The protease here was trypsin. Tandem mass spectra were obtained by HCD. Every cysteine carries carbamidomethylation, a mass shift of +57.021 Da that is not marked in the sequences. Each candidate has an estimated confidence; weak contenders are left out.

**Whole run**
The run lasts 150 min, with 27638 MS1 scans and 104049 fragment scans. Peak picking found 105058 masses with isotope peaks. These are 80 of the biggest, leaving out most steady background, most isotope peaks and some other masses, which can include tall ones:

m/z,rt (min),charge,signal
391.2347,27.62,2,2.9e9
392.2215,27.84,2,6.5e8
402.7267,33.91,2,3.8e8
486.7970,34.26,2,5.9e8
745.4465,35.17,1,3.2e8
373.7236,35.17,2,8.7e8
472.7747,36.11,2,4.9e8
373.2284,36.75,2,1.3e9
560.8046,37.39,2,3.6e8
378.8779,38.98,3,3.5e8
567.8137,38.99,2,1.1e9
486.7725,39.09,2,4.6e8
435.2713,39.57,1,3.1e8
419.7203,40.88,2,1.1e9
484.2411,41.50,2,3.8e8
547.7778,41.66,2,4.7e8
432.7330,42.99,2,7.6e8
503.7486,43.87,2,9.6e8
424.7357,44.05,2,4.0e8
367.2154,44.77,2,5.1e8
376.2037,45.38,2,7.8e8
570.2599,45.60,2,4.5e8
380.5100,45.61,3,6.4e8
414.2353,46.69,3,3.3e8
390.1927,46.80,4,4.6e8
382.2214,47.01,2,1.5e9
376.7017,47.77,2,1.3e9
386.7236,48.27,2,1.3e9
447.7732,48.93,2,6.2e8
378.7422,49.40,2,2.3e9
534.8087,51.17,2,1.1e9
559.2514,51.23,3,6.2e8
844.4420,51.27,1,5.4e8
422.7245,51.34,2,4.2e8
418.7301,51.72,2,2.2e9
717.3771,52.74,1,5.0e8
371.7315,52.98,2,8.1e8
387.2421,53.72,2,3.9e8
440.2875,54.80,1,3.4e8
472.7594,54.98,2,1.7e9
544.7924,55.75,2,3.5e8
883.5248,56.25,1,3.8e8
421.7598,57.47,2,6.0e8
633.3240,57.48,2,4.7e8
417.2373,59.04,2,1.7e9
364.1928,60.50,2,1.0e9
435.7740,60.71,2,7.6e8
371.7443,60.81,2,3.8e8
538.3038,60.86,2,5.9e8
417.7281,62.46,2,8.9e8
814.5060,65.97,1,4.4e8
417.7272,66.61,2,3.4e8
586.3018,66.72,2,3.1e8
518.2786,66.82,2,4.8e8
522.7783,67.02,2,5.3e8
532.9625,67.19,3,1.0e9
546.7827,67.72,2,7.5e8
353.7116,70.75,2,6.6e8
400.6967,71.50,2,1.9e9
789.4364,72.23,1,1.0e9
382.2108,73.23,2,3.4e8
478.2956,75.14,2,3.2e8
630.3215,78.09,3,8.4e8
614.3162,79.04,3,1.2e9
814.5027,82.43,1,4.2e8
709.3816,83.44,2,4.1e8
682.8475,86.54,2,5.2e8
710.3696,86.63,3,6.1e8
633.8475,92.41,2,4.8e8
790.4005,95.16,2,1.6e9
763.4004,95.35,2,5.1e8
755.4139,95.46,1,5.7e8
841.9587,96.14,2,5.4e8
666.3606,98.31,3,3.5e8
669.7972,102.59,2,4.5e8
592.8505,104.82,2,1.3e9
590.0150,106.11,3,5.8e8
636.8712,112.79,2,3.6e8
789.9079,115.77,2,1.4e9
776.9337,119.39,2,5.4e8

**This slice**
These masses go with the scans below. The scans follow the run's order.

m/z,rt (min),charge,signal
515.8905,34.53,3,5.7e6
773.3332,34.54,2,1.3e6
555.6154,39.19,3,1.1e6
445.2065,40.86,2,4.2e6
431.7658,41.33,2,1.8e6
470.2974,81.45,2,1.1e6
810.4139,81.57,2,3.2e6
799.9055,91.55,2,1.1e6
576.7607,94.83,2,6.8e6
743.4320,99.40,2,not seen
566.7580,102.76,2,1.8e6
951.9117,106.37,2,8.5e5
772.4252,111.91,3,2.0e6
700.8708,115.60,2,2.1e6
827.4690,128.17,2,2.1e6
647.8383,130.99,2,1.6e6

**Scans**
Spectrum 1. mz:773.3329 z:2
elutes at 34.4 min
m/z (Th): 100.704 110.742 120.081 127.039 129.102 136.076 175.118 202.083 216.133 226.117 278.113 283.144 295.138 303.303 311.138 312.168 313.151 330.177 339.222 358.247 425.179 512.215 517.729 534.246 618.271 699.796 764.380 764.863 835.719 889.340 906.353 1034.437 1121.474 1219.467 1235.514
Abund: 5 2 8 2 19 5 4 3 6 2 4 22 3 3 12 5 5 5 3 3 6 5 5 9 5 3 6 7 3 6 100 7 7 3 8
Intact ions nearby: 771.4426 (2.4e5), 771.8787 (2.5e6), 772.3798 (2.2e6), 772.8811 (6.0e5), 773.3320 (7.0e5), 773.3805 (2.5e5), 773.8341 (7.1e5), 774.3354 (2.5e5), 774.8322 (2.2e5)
Sequence: FYNSKPCDACQR (99%)
Fragment matches:
- 120.081: imm F
- 136.076: imm Y
- 175.118: y_1
- 202.083: internal NS
- 216.133: internal SK
- 278.113: internal YN
- 283.144: a_2
- 311.138: b_2
- 312.168: internal NSK-H2O
- 330.177: internal NSK
- 425.179: b_3
- 512.215: b_4
- 517.729: y_8^2
- 534.246: y_4
- 618.271: y_10^2
- 699.796: y_11^2
- 889.340: y_7-NH3
- 906.353: y_7
- 1034.437: y_8
- 1121.474: y_9
- 1235.514: y_10

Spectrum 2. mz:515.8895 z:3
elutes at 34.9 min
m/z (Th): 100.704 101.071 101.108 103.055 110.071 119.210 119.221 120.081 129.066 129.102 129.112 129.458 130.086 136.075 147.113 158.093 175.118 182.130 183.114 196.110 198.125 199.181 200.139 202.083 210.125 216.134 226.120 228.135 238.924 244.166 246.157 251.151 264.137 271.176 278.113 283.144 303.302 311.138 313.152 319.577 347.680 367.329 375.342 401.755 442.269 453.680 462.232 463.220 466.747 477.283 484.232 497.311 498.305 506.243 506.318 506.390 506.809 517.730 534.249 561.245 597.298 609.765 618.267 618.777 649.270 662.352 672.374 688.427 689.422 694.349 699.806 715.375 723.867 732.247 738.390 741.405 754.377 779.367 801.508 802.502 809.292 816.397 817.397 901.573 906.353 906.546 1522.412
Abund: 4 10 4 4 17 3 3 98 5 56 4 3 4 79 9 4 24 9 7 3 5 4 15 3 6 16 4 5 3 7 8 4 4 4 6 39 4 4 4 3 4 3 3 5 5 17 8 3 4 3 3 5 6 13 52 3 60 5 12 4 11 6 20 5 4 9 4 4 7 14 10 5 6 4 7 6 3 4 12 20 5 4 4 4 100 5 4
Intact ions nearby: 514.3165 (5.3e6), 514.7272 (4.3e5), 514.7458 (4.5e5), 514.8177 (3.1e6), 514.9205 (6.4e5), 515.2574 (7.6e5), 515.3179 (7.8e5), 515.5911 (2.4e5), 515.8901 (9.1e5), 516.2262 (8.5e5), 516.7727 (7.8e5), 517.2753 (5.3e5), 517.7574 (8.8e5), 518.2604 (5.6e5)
Same neutral mass as scan 1, at another charge and at about the same time. Recurring here: scan 1's b_2, y_1, y_4, y_7, y_8^2, y_10^2 and y_11^2.
Sequence: FYNSKPCDACQR (99%)
Fragment matches:
- 101.071: imm Q
- 101.108: imm K
- 120.081: imm F
- 129.112: imm R
- 136.075: imm Y
- 158.093: y_1-NH3
- 175.118: y_1
- 198.125: internal SK-H2O
- 202.083: internal NS
- 216.134: internal SK
- 278.113: internal YN
- 283.144: a_2
- 311.138: b_2
- 453.680: y_7^2
- 517.730: y_8^2
- 534.249: y_4
- 561.245: y_9^2
- 618.267: y_10^2
- 649.270: y_5
- 699.806: y_11^2
- 732.247: internal PCDACQ
- 809.292: y_6
- 906.353: y_7

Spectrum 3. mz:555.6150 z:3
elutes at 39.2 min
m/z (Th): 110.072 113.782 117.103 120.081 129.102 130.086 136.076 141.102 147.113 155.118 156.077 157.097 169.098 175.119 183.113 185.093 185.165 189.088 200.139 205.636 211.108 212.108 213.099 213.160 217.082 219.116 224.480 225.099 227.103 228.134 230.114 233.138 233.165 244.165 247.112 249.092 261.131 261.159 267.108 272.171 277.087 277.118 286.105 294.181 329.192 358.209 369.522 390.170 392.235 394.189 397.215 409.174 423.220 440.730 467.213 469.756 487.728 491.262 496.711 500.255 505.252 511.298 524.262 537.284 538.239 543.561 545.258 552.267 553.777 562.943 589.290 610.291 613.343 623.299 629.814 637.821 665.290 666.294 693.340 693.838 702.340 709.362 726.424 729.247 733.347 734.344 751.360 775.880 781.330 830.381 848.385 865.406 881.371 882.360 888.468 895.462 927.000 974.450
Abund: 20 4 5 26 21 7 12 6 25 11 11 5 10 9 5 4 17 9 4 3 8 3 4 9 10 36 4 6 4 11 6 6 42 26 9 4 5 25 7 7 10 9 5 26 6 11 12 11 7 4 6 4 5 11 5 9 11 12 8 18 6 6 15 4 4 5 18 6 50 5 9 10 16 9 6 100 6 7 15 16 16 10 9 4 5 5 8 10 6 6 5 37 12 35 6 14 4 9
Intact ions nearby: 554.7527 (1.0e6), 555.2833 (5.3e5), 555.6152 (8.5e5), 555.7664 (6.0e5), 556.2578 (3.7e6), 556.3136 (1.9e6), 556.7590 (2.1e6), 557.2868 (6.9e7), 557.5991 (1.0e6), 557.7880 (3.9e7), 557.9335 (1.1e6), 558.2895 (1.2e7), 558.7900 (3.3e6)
Sequence: IFEPAPESHNGRPGR picked at isotope +1 (99%)
Fragment matches:
- 110.072: imm H
- 120.081: imm F
- 175.119: y_1
- 233.165: a_2
- 261.159: b_2
- 329.192: y_3
- 397.215: y_7^2
- 440.730: y_8^2
- 505.252: y_9^2
- 545.258: y_10-NH3^2
- 553.777: y_10^2
- 589.290: y_11^2
- 637.821: y_12^2
- 693.340: y_13-H2O^2
- 693.838: y_13-NH3^2
- 702.340: y_13^2
- 775.880: y_14^2

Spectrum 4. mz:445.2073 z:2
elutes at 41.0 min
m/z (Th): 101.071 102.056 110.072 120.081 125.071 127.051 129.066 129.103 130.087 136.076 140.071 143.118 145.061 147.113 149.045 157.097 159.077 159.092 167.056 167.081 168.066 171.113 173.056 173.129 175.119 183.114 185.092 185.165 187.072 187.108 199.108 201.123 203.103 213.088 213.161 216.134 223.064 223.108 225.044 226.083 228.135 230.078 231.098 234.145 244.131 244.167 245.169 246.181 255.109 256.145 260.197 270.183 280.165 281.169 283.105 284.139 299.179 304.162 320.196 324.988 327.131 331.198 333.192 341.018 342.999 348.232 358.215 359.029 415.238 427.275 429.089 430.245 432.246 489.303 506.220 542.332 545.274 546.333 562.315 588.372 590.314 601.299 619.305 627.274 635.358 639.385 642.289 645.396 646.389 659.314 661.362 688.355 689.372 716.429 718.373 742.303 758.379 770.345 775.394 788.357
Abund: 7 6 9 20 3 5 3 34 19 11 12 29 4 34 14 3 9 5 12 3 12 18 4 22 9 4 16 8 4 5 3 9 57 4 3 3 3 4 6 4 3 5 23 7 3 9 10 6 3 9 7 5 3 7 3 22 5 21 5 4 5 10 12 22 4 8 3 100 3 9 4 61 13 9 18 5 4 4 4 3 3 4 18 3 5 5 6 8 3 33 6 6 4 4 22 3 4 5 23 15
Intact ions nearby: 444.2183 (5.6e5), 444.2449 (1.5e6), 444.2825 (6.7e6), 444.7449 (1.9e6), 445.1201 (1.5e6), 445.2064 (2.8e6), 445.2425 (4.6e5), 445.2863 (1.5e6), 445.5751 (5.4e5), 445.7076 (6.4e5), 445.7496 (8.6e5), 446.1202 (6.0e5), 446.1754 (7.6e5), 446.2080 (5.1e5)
Sequence: TENDPWK (99%)
Fragment matches:
- 102.056: imm E
- 129.103: y_1-H2O
- 130.087: y_1-NH3
- 147.113: y_1
- 159.092: imm W
- 203.103: a_2
- 213.088: b_2-H2O
- 231.098: b_2
- 327.131: b_3-H2O
- 333.192: y_2
- 430.245: y_3
- 545.274: y_4
- 642.289: y_5-NH3
- 659.314: y_5
- 770.345: y_6-H2O
- 788.357: y_6
Likely interfering peptide: GDAGVSGVVK [z=2] - b_2 173.056, y_2 246.181, y_5 489.303, y_6 588.372, y_7 645.396, y_8 716.429

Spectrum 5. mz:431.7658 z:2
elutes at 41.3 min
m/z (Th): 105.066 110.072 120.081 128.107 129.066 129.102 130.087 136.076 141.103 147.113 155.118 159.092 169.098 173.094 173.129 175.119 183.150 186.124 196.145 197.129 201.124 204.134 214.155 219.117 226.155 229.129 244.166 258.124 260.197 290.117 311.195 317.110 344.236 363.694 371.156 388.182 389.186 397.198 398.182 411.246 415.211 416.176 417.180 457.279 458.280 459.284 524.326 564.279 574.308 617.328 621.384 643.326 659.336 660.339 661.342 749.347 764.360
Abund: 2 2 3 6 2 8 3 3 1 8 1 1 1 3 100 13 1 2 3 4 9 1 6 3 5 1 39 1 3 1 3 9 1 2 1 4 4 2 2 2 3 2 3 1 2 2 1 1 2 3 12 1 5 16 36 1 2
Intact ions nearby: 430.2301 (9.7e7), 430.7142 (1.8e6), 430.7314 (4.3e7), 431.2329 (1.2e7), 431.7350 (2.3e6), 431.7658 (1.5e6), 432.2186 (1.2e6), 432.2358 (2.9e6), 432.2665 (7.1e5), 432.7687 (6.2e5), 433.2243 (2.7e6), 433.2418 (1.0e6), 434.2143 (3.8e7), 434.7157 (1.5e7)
Sequence: QIPIVHR (90%)
Fragment matches:
- 110.072: imm H
- 175.119: y_1
- 214.155: a_2
- 311.195: y_5^2
- 411.246: y_3
- 524.326: y_4
- 621.384: y_5

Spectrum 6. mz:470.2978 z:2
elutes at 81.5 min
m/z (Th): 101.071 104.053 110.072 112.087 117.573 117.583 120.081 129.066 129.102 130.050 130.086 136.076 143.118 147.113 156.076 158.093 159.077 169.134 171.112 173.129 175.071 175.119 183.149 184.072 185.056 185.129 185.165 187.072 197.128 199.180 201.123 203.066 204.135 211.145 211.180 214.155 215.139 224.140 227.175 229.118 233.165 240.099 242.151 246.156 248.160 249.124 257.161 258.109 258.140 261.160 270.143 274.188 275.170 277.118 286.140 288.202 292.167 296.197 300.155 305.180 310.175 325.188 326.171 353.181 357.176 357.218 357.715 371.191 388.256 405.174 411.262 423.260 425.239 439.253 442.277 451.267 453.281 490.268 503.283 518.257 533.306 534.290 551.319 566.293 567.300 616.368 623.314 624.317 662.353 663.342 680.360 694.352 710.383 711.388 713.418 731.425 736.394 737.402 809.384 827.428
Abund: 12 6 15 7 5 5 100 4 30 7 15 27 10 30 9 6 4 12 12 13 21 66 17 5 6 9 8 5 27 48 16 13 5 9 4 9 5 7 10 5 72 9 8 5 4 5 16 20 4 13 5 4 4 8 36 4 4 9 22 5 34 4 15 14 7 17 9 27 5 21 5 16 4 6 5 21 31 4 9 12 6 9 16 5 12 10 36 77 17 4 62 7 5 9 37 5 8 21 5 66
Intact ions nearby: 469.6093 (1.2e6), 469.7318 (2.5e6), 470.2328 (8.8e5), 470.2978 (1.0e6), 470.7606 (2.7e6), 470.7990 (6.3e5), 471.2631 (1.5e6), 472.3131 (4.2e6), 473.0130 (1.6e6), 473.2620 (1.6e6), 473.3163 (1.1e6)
Sequence: ILPLDLQK (90%)
Fragment matches:
- 101.071: imm Q
- 129.102: y_1-H2O
- 130.086: y_1-NH3
- 147.113: y_1
- 199.180: a_2
- 227.175: b_2
- 257.161: y_2-H2O
- 275.170: y_2
- 388.256: y_3
- 503.283: y_4
- 616.368: y_5
- 713.418: y_6

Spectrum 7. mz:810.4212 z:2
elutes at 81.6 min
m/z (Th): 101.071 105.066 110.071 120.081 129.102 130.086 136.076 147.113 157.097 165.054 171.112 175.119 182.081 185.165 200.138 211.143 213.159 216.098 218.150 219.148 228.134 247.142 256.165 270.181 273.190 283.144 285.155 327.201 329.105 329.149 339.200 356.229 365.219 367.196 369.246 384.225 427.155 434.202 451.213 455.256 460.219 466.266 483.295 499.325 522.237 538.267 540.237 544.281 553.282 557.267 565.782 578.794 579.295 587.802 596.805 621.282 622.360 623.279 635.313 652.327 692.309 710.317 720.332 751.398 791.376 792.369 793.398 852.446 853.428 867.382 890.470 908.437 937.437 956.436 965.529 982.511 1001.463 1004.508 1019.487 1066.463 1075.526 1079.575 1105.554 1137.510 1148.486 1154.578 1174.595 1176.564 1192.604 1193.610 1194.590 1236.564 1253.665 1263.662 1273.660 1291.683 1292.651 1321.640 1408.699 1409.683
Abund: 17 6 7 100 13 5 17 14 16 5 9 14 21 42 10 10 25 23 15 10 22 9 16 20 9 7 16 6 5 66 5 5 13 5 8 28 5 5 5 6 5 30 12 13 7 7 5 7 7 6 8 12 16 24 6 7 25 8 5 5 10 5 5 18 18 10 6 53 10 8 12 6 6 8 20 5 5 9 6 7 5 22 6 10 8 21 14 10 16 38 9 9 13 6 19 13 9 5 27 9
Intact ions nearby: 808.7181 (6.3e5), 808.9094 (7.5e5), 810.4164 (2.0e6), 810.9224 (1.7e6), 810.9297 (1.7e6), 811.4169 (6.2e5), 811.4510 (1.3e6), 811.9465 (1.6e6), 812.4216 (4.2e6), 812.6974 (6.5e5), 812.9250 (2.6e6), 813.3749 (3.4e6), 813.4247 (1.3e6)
Sequence: VGVQVAAQHNTSVFY (90%)
Fragment matches:
- 101.071: imm Q
- 110.071: imm H
- 120.081: imm F
- 129.102: a_2
- 136.076: imm Y
- 157.097: b_2
- 182.081: y_1
- 256.165: b_3
- 285.155: internal GVQ
- 327.201: internal VQV
- 329.149: y_2
- 356.229: a_4
- 367.196: b_4-NH3
- 384.225: b_4
- 434.202: y_7^2
- 466.266: b_5-NH3
- 483.295: b_5
- 544.281: b_11-H2O^2
- 553.282: b_11^2
- 587.802: b_12-H2O^2
- 596.805: b_12^2
- 890.470: b_9
- 1004.508: b_10
- 1105.554: b_11
- 1137.510: y_10
- 1174.595: b_12-H2O
- 1192.604: b_12
- 1273.660: b_13-H2O
- 1291.683: b_13

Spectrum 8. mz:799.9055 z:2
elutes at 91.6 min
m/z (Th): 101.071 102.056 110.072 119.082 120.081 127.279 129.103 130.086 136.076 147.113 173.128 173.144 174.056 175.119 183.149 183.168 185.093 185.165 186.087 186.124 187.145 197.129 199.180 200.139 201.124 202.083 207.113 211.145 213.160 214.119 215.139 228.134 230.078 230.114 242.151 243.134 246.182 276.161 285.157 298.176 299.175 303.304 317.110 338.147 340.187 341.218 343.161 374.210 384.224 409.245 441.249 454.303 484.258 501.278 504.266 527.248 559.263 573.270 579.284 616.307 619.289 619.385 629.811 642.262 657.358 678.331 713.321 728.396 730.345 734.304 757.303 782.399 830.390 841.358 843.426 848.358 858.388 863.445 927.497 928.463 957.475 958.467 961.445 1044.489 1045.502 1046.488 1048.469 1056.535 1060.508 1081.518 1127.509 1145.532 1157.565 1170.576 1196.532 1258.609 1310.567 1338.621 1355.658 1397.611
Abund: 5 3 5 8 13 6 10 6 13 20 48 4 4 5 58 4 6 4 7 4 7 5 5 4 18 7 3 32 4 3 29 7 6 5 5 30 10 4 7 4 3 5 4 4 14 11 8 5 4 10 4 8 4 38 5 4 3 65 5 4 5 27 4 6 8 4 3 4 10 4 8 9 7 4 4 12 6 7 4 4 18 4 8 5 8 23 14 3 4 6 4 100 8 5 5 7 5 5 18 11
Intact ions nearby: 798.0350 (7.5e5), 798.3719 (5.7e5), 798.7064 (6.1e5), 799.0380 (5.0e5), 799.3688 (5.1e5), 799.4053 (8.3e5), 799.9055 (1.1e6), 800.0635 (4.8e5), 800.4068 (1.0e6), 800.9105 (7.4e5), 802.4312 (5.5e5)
Sequence: IEPLPSLNDDDIEK picked at isotope +1 (99%)
Fragment matches:
- 102.056: imm E
- 129.103: y_1-H2O
- 130.086: y_1-NH3
- 147.113: y_1
- 215.139: a_2
- 243.134: b_2
- 298.176: internal LPS
- 340.187: b_3
- 343.161: internal LND
- 504.266: y_4
- 527.248: internal PSLND
- 573.270: y_10^2
- 619.289: y_5
- 629.811: y_11^2
- 678.331: y_12^2
- 848.358: y_7
- 961.445: y_8
- 1048.469: y_9
- 1127.509: y_10-H2O
- 1145.532: y_10
- 1258.609: y_11
- 1338.621: y_12-NH3
- 1355.658: y_12

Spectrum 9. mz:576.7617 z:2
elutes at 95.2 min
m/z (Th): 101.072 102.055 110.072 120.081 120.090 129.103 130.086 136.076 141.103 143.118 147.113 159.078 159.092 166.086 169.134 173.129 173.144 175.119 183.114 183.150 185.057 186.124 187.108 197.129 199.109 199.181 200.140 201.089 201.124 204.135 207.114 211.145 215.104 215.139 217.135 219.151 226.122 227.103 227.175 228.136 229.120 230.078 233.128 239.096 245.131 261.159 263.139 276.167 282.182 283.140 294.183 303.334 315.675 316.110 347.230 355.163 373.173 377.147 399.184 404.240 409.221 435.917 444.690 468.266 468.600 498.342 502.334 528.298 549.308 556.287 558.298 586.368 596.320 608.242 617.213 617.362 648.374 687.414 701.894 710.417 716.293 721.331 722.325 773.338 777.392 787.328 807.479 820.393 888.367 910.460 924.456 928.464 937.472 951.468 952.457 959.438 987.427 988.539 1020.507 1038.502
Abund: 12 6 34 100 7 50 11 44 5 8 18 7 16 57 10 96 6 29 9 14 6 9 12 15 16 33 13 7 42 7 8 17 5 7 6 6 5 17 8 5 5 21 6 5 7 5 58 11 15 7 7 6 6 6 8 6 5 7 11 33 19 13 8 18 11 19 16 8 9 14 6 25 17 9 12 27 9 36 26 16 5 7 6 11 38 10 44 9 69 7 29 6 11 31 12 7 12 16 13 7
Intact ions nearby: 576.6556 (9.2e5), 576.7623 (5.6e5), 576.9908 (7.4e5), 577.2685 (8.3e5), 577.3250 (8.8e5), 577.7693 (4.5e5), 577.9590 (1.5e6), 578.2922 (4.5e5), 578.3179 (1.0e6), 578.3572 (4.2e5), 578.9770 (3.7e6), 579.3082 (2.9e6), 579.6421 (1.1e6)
Sequence: TGIHFGCDVF (70%) / other (30%)
Fragment matches:
- 110.072: imm H
- 120.081: imm F
- 159.078: b_2
- 166.086: y_1
- 409.221: b_4
- 444.690: b_8^2
- 556.287: b_5
- 773.338: b_7
- 888.367: b_8
- 959.438: a_9
- 987.427: b_9

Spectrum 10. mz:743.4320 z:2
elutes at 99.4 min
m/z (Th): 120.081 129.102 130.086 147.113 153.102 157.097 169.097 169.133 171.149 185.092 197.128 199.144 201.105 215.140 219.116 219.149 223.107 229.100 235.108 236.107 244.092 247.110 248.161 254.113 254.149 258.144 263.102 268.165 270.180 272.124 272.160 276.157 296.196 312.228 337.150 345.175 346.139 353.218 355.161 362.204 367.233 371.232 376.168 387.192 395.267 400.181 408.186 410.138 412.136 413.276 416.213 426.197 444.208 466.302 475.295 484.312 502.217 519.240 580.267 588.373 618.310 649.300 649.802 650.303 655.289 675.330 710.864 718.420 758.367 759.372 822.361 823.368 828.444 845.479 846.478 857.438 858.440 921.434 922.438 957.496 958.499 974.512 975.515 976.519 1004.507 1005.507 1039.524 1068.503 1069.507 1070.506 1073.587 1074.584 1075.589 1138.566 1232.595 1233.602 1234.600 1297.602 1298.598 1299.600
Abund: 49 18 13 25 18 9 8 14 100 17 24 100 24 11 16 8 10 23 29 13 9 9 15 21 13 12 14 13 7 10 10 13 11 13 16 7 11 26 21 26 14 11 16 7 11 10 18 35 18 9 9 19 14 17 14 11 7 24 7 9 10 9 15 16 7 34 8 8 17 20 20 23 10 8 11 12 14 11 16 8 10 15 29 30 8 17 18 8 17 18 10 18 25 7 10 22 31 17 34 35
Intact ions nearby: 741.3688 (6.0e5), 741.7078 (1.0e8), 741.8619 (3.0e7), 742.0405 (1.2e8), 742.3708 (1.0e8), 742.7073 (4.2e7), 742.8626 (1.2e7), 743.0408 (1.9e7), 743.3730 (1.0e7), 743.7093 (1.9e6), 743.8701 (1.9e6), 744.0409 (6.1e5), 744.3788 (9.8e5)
Sequence: no confident match
A peptide near this m/z would explain some peaks: DFM[+15.9949]VEQELLNTK [z=2] - y_1 147.113, y_2 248.161, b_2 263.102, y_3 362.204, b_3 410.138, y_5 588.373, y_8 974.512, y_9 1073.587

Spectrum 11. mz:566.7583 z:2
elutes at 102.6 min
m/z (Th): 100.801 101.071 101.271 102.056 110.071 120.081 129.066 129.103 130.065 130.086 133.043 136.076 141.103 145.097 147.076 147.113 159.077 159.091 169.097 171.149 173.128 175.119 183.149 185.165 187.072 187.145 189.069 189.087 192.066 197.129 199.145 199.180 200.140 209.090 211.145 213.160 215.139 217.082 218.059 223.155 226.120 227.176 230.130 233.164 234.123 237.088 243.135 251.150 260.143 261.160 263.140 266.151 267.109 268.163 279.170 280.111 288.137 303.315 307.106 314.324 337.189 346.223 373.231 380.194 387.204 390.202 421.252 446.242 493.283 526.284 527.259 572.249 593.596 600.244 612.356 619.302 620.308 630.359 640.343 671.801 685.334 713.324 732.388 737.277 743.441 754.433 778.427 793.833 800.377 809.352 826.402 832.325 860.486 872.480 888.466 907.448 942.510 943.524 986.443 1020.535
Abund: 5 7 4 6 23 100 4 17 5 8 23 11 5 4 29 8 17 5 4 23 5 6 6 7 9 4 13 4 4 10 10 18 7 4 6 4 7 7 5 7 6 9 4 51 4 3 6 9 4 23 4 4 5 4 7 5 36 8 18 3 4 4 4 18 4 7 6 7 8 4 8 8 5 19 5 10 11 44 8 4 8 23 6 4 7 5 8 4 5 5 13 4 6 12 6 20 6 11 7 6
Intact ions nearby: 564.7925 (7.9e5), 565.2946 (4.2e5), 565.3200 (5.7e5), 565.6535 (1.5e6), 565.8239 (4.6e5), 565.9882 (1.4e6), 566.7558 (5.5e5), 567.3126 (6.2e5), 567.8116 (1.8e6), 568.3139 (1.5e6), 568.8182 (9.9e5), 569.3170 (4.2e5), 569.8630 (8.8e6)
Sequence: DAFEHLLCGA (50%) / other (50%)
Fragment matches:
- 102.056: imm E
- 110.071: imm H
- 120.081: imm F
- 129.066: y_2-H2O
- 133.043: imm C(cam)
- 147.076: y_2
- 159.077: a_2
- 187.072: b_2
- 307.106: y_3
- 380.194: internal EHL
- 387.204: internal LLC
- 527.259: internal FEHL
- 572.249: a_5
- 600.244: b_5
- 685.334: a_6
- 713.324: b_6
- 826.402: b_7
- 986.443: b_8

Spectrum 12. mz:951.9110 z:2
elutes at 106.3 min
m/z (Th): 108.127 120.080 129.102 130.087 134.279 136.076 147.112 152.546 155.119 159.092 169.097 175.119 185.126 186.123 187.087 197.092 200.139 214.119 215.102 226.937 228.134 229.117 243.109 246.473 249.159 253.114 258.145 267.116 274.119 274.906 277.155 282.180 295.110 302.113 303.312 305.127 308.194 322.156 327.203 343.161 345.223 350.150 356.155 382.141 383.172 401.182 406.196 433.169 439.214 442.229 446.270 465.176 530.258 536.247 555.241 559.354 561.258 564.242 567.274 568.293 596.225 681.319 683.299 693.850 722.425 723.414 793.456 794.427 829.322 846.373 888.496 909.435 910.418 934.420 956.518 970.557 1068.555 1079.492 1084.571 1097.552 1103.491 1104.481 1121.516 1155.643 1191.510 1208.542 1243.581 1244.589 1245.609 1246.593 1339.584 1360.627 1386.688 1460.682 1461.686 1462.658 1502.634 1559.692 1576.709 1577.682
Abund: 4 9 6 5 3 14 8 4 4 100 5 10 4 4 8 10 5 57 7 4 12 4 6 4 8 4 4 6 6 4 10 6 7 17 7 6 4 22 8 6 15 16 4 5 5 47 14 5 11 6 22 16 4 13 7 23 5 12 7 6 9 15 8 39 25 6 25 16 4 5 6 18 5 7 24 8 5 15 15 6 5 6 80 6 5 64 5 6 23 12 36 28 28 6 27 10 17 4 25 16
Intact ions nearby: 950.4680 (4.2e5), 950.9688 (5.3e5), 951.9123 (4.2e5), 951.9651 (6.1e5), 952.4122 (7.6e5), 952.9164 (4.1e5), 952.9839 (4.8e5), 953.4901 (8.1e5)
Sequence: VDWYMSPDDLNQYEK (99%)
Fragment matches:
- 129.102: y_1-H2O
- 130.087: y_1-NH3
- 136.076: imm Y
- 147.112: y_1
- 159.092: imm W
- 197.092: b_2-H2O
- 215.102: b_2
- 258.145: y_2-H2O
- 343.161: internal DLN
- 382.141: internal YMS
- 383.172: b_3-H2O
- 401.182: b_3
- 439.214: y_3
- 465.176: internal DWY
- 536.247: a_4
- 555.241: internal PDDLN
- 561.258: y_9^2
- 564.242: b_4
- 567.274: y_4
- 681.319: y_5
- 683.299: internal PDDLNQ
- 909.435: y_7
- 1103.491: y_9-H2O
- 1104.481: y_9-NH3
- 1121.516: y_9
- 1191.510: y_10-NH3
- 1208.542: y_10
- 1339.584: y_11
- 1502.634: y_12

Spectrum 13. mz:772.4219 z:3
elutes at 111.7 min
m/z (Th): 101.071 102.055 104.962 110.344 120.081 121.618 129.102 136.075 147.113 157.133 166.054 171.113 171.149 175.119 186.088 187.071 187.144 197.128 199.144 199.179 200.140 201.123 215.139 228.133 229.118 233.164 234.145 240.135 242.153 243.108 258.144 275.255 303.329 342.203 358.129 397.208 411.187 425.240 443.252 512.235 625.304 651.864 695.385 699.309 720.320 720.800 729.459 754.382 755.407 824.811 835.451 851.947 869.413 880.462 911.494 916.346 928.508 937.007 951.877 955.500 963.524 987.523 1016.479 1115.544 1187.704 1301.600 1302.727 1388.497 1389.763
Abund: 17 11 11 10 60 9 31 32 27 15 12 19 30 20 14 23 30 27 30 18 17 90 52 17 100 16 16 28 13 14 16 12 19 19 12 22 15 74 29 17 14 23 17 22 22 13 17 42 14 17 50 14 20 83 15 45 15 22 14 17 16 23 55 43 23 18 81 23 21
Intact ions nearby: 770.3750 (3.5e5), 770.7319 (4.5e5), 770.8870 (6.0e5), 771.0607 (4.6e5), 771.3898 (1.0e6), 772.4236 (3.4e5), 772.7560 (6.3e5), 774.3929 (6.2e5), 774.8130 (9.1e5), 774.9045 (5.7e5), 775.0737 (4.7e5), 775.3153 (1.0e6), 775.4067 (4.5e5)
Sequence: DLLTIGGANASPIEKPILDYSK (99%)
Fragment matches:
- 102.055: imm E
- 129.102: y_1-H2O
- 136.075: imm Y
- 147.113: y_1
- 171.113: internal IG
- 186.088: internal AN
- 187.144: internal LT-CO
- 197.128: internal LT-H2O
- 201.123: a_2
- 215.139: internal LT
- 228.133: internal IGG
- 229.118: b_2
- 234.145: y_2
- 240.135: internal EK-H2O
- 243.108: internal GAN
- 258.144: internal EK
- 342.203: b_3
- 397.208: y_3
- 425.240: b_4-H2O
- 443.252: b_4
- 512.235: y_4
- 651.864: y_11^2
- 695.385: y_12^2
- 835.451: y_7
- 851.947: y_16^2
- 880.462: y_17^2
- 937.007: y_18^2
- 987.523: y_19^2
- 1302.727: y_11
- 1389.763: y_12

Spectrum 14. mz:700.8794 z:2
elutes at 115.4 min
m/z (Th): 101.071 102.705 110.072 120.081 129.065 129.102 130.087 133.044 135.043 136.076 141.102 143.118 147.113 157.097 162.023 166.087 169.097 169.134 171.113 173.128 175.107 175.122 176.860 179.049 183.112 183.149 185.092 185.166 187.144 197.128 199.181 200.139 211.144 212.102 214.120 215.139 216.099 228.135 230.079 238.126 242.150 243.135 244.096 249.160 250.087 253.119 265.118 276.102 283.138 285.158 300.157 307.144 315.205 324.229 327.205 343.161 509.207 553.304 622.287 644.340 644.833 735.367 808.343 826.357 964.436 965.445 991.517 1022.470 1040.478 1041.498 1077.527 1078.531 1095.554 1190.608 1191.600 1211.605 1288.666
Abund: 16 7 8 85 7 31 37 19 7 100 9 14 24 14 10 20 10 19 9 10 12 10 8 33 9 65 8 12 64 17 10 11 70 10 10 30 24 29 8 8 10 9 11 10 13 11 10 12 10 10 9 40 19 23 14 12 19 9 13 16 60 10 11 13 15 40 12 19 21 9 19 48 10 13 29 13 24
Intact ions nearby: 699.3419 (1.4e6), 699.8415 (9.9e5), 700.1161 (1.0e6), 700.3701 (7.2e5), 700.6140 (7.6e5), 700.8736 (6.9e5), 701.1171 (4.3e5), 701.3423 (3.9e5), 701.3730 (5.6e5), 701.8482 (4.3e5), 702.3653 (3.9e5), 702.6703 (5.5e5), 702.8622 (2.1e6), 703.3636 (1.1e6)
Sequence: IPLLNDILSDCK (99%)
Fragment matches:
- 129.102: y_1-H2O
- 130.087: y_1-NH3
- 133.044: imm C(cam)
- 147.113: y_1
- 183.149: a_2
- 211.144: b_2
- 307.144: y_2
- 324.229: b_3
- 343.161: internal LND
- 509.207: y_4
- 622.287: y_5
- 644.340: y_11^2
- 735.367: y_6
- 964.436: y_8
- 1077.527: y_9
- 1190.608: y_10

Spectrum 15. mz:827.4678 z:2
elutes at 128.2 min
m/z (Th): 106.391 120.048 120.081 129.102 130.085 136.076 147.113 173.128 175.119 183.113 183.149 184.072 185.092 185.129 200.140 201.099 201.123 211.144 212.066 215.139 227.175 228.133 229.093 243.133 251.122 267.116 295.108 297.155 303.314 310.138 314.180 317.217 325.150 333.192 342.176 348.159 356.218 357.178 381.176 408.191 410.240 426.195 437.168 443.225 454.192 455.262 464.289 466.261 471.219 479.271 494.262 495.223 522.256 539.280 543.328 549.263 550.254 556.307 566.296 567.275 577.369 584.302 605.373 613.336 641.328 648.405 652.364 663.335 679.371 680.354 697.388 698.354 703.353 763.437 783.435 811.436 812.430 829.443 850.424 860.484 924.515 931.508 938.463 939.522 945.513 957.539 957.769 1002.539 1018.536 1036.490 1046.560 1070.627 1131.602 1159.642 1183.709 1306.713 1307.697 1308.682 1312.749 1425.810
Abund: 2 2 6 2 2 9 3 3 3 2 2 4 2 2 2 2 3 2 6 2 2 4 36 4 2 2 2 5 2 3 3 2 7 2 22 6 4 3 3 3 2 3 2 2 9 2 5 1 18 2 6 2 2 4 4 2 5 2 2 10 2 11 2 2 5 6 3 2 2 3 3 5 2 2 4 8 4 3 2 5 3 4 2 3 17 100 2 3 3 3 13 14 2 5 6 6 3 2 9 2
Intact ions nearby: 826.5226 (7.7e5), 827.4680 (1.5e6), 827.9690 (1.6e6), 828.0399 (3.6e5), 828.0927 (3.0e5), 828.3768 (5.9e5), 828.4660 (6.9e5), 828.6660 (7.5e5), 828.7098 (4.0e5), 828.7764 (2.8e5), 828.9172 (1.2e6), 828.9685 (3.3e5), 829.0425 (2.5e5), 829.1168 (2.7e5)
Sequence: NNIELLPPDALFGIK (99%)
Fragment matches:
- 120.081: imm F
- 129.102: y_1-H2O
- 130.085: y_1-NH3
- 147.113: y_1
- 183.149: internal LP-CO
- 185.129: internal AL
- 200.140: internal NI-CO
- 201.099: a_2
- 211.144: internal LP
- 212.066: b_2-NH3
- 215.139: internal IE-CO
- 227.175: internal LL
- 228.133: internal NI
- 229.093: b_2
- 243.133: internal IE
- 310.138: internal PPD
- 314.180: a_3
- 317.217: y_3
- 325.150: b_3-NH3
- 342.176: b_3
- 356.218: internal IEL
- 357.178: internal NIE
- 381.176: internal PPDA
- 443.225: a_4
- 454.192: b_4-NH3
- 464.289: y_4
- 471.219: b_4
- 479.271: y_9^2
- 494.262: internal PPDAL
- 556.307: a_5
- 566.296: b_5-H2O
- 567.275: b_5-NH3
- 577.369: y_5
- 584.302: b_5
- 641.328: internal PPDALF
- 648.405: y_6
- 679.371: b_6-H2O
- 680.354: b_6-NH3
- 697.388: b_6
- 763.437: y_7
- 860.484: y_8
- 939.522: y_9-H2O
- 957.539: y_9
- 1070.627: y_10
- 1183.709: y_11
- 1312.749: y_12

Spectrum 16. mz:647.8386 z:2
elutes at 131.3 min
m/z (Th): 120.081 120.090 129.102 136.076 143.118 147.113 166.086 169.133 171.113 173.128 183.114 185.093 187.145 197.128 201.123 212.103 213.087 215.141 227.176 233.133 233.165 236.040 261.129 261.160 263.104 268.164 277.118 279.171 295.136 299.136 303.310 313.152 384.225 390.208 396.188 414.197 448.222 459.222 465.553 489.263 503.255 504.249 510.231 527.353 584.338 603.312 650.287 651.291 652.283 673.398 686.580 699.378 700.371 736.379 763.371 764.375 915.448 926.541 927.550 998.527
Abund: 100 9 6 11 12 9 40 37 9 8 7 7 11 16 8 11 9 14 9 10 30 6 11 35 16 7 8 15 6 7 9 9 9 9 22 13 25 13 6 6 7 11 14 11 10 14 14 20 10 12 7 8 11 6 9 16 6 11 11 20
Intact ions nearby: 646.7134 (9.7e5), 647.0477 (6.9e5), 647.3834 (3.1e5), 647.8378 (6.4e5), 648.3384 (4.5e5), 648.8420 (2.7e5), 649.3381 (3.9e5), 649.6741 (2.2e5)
Sequence: LFEVNPSQTLF (99%)
Fragment matches:
- 120.081: imm F
- 166.086: y_1
- 233.165: a_2
- 261.160: b_2
- 279.171: y_2
- 299.136: internal NPS
- 313.152: internal PSQ
- 390.208: b_3
- 414.197: internal PSQT
- 489.263: b_4
- 603.312: b_5
- 700.371: b_6
- 915.448: b_8

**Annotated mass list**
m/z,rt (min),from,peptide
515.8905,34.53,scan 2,FYNSKPCDACQR
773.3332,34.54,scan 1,FYNSKPCDACQR
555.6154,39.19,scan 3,IFEPAPESHNGRPGR picked at isotope +1
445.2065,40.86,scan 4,TENDPWK
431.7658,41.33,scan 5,QIPIVHR
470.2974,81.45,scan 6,ILPLDLQK
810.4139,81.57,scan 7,VGVQVAAQHNTSVFY
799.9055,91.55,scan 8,IEPLPSLNDDDIEK picked at isotope +1
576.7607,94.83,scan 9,TGIHFGCDVF (uncertain)
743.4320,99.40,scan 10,not assigned
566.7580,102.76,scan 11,DAFEHLLCGA (uncertain)
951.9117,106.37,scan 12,VDWYMSPDDLNQYEK
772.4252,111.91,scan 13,DLLTIGGANASPIEKPILDYSK
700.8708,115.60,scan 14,IPLLNDILSDCK
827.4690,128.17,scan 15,NNIELLPPDALFGIK
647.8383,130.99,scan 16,LFEVNPSQTLF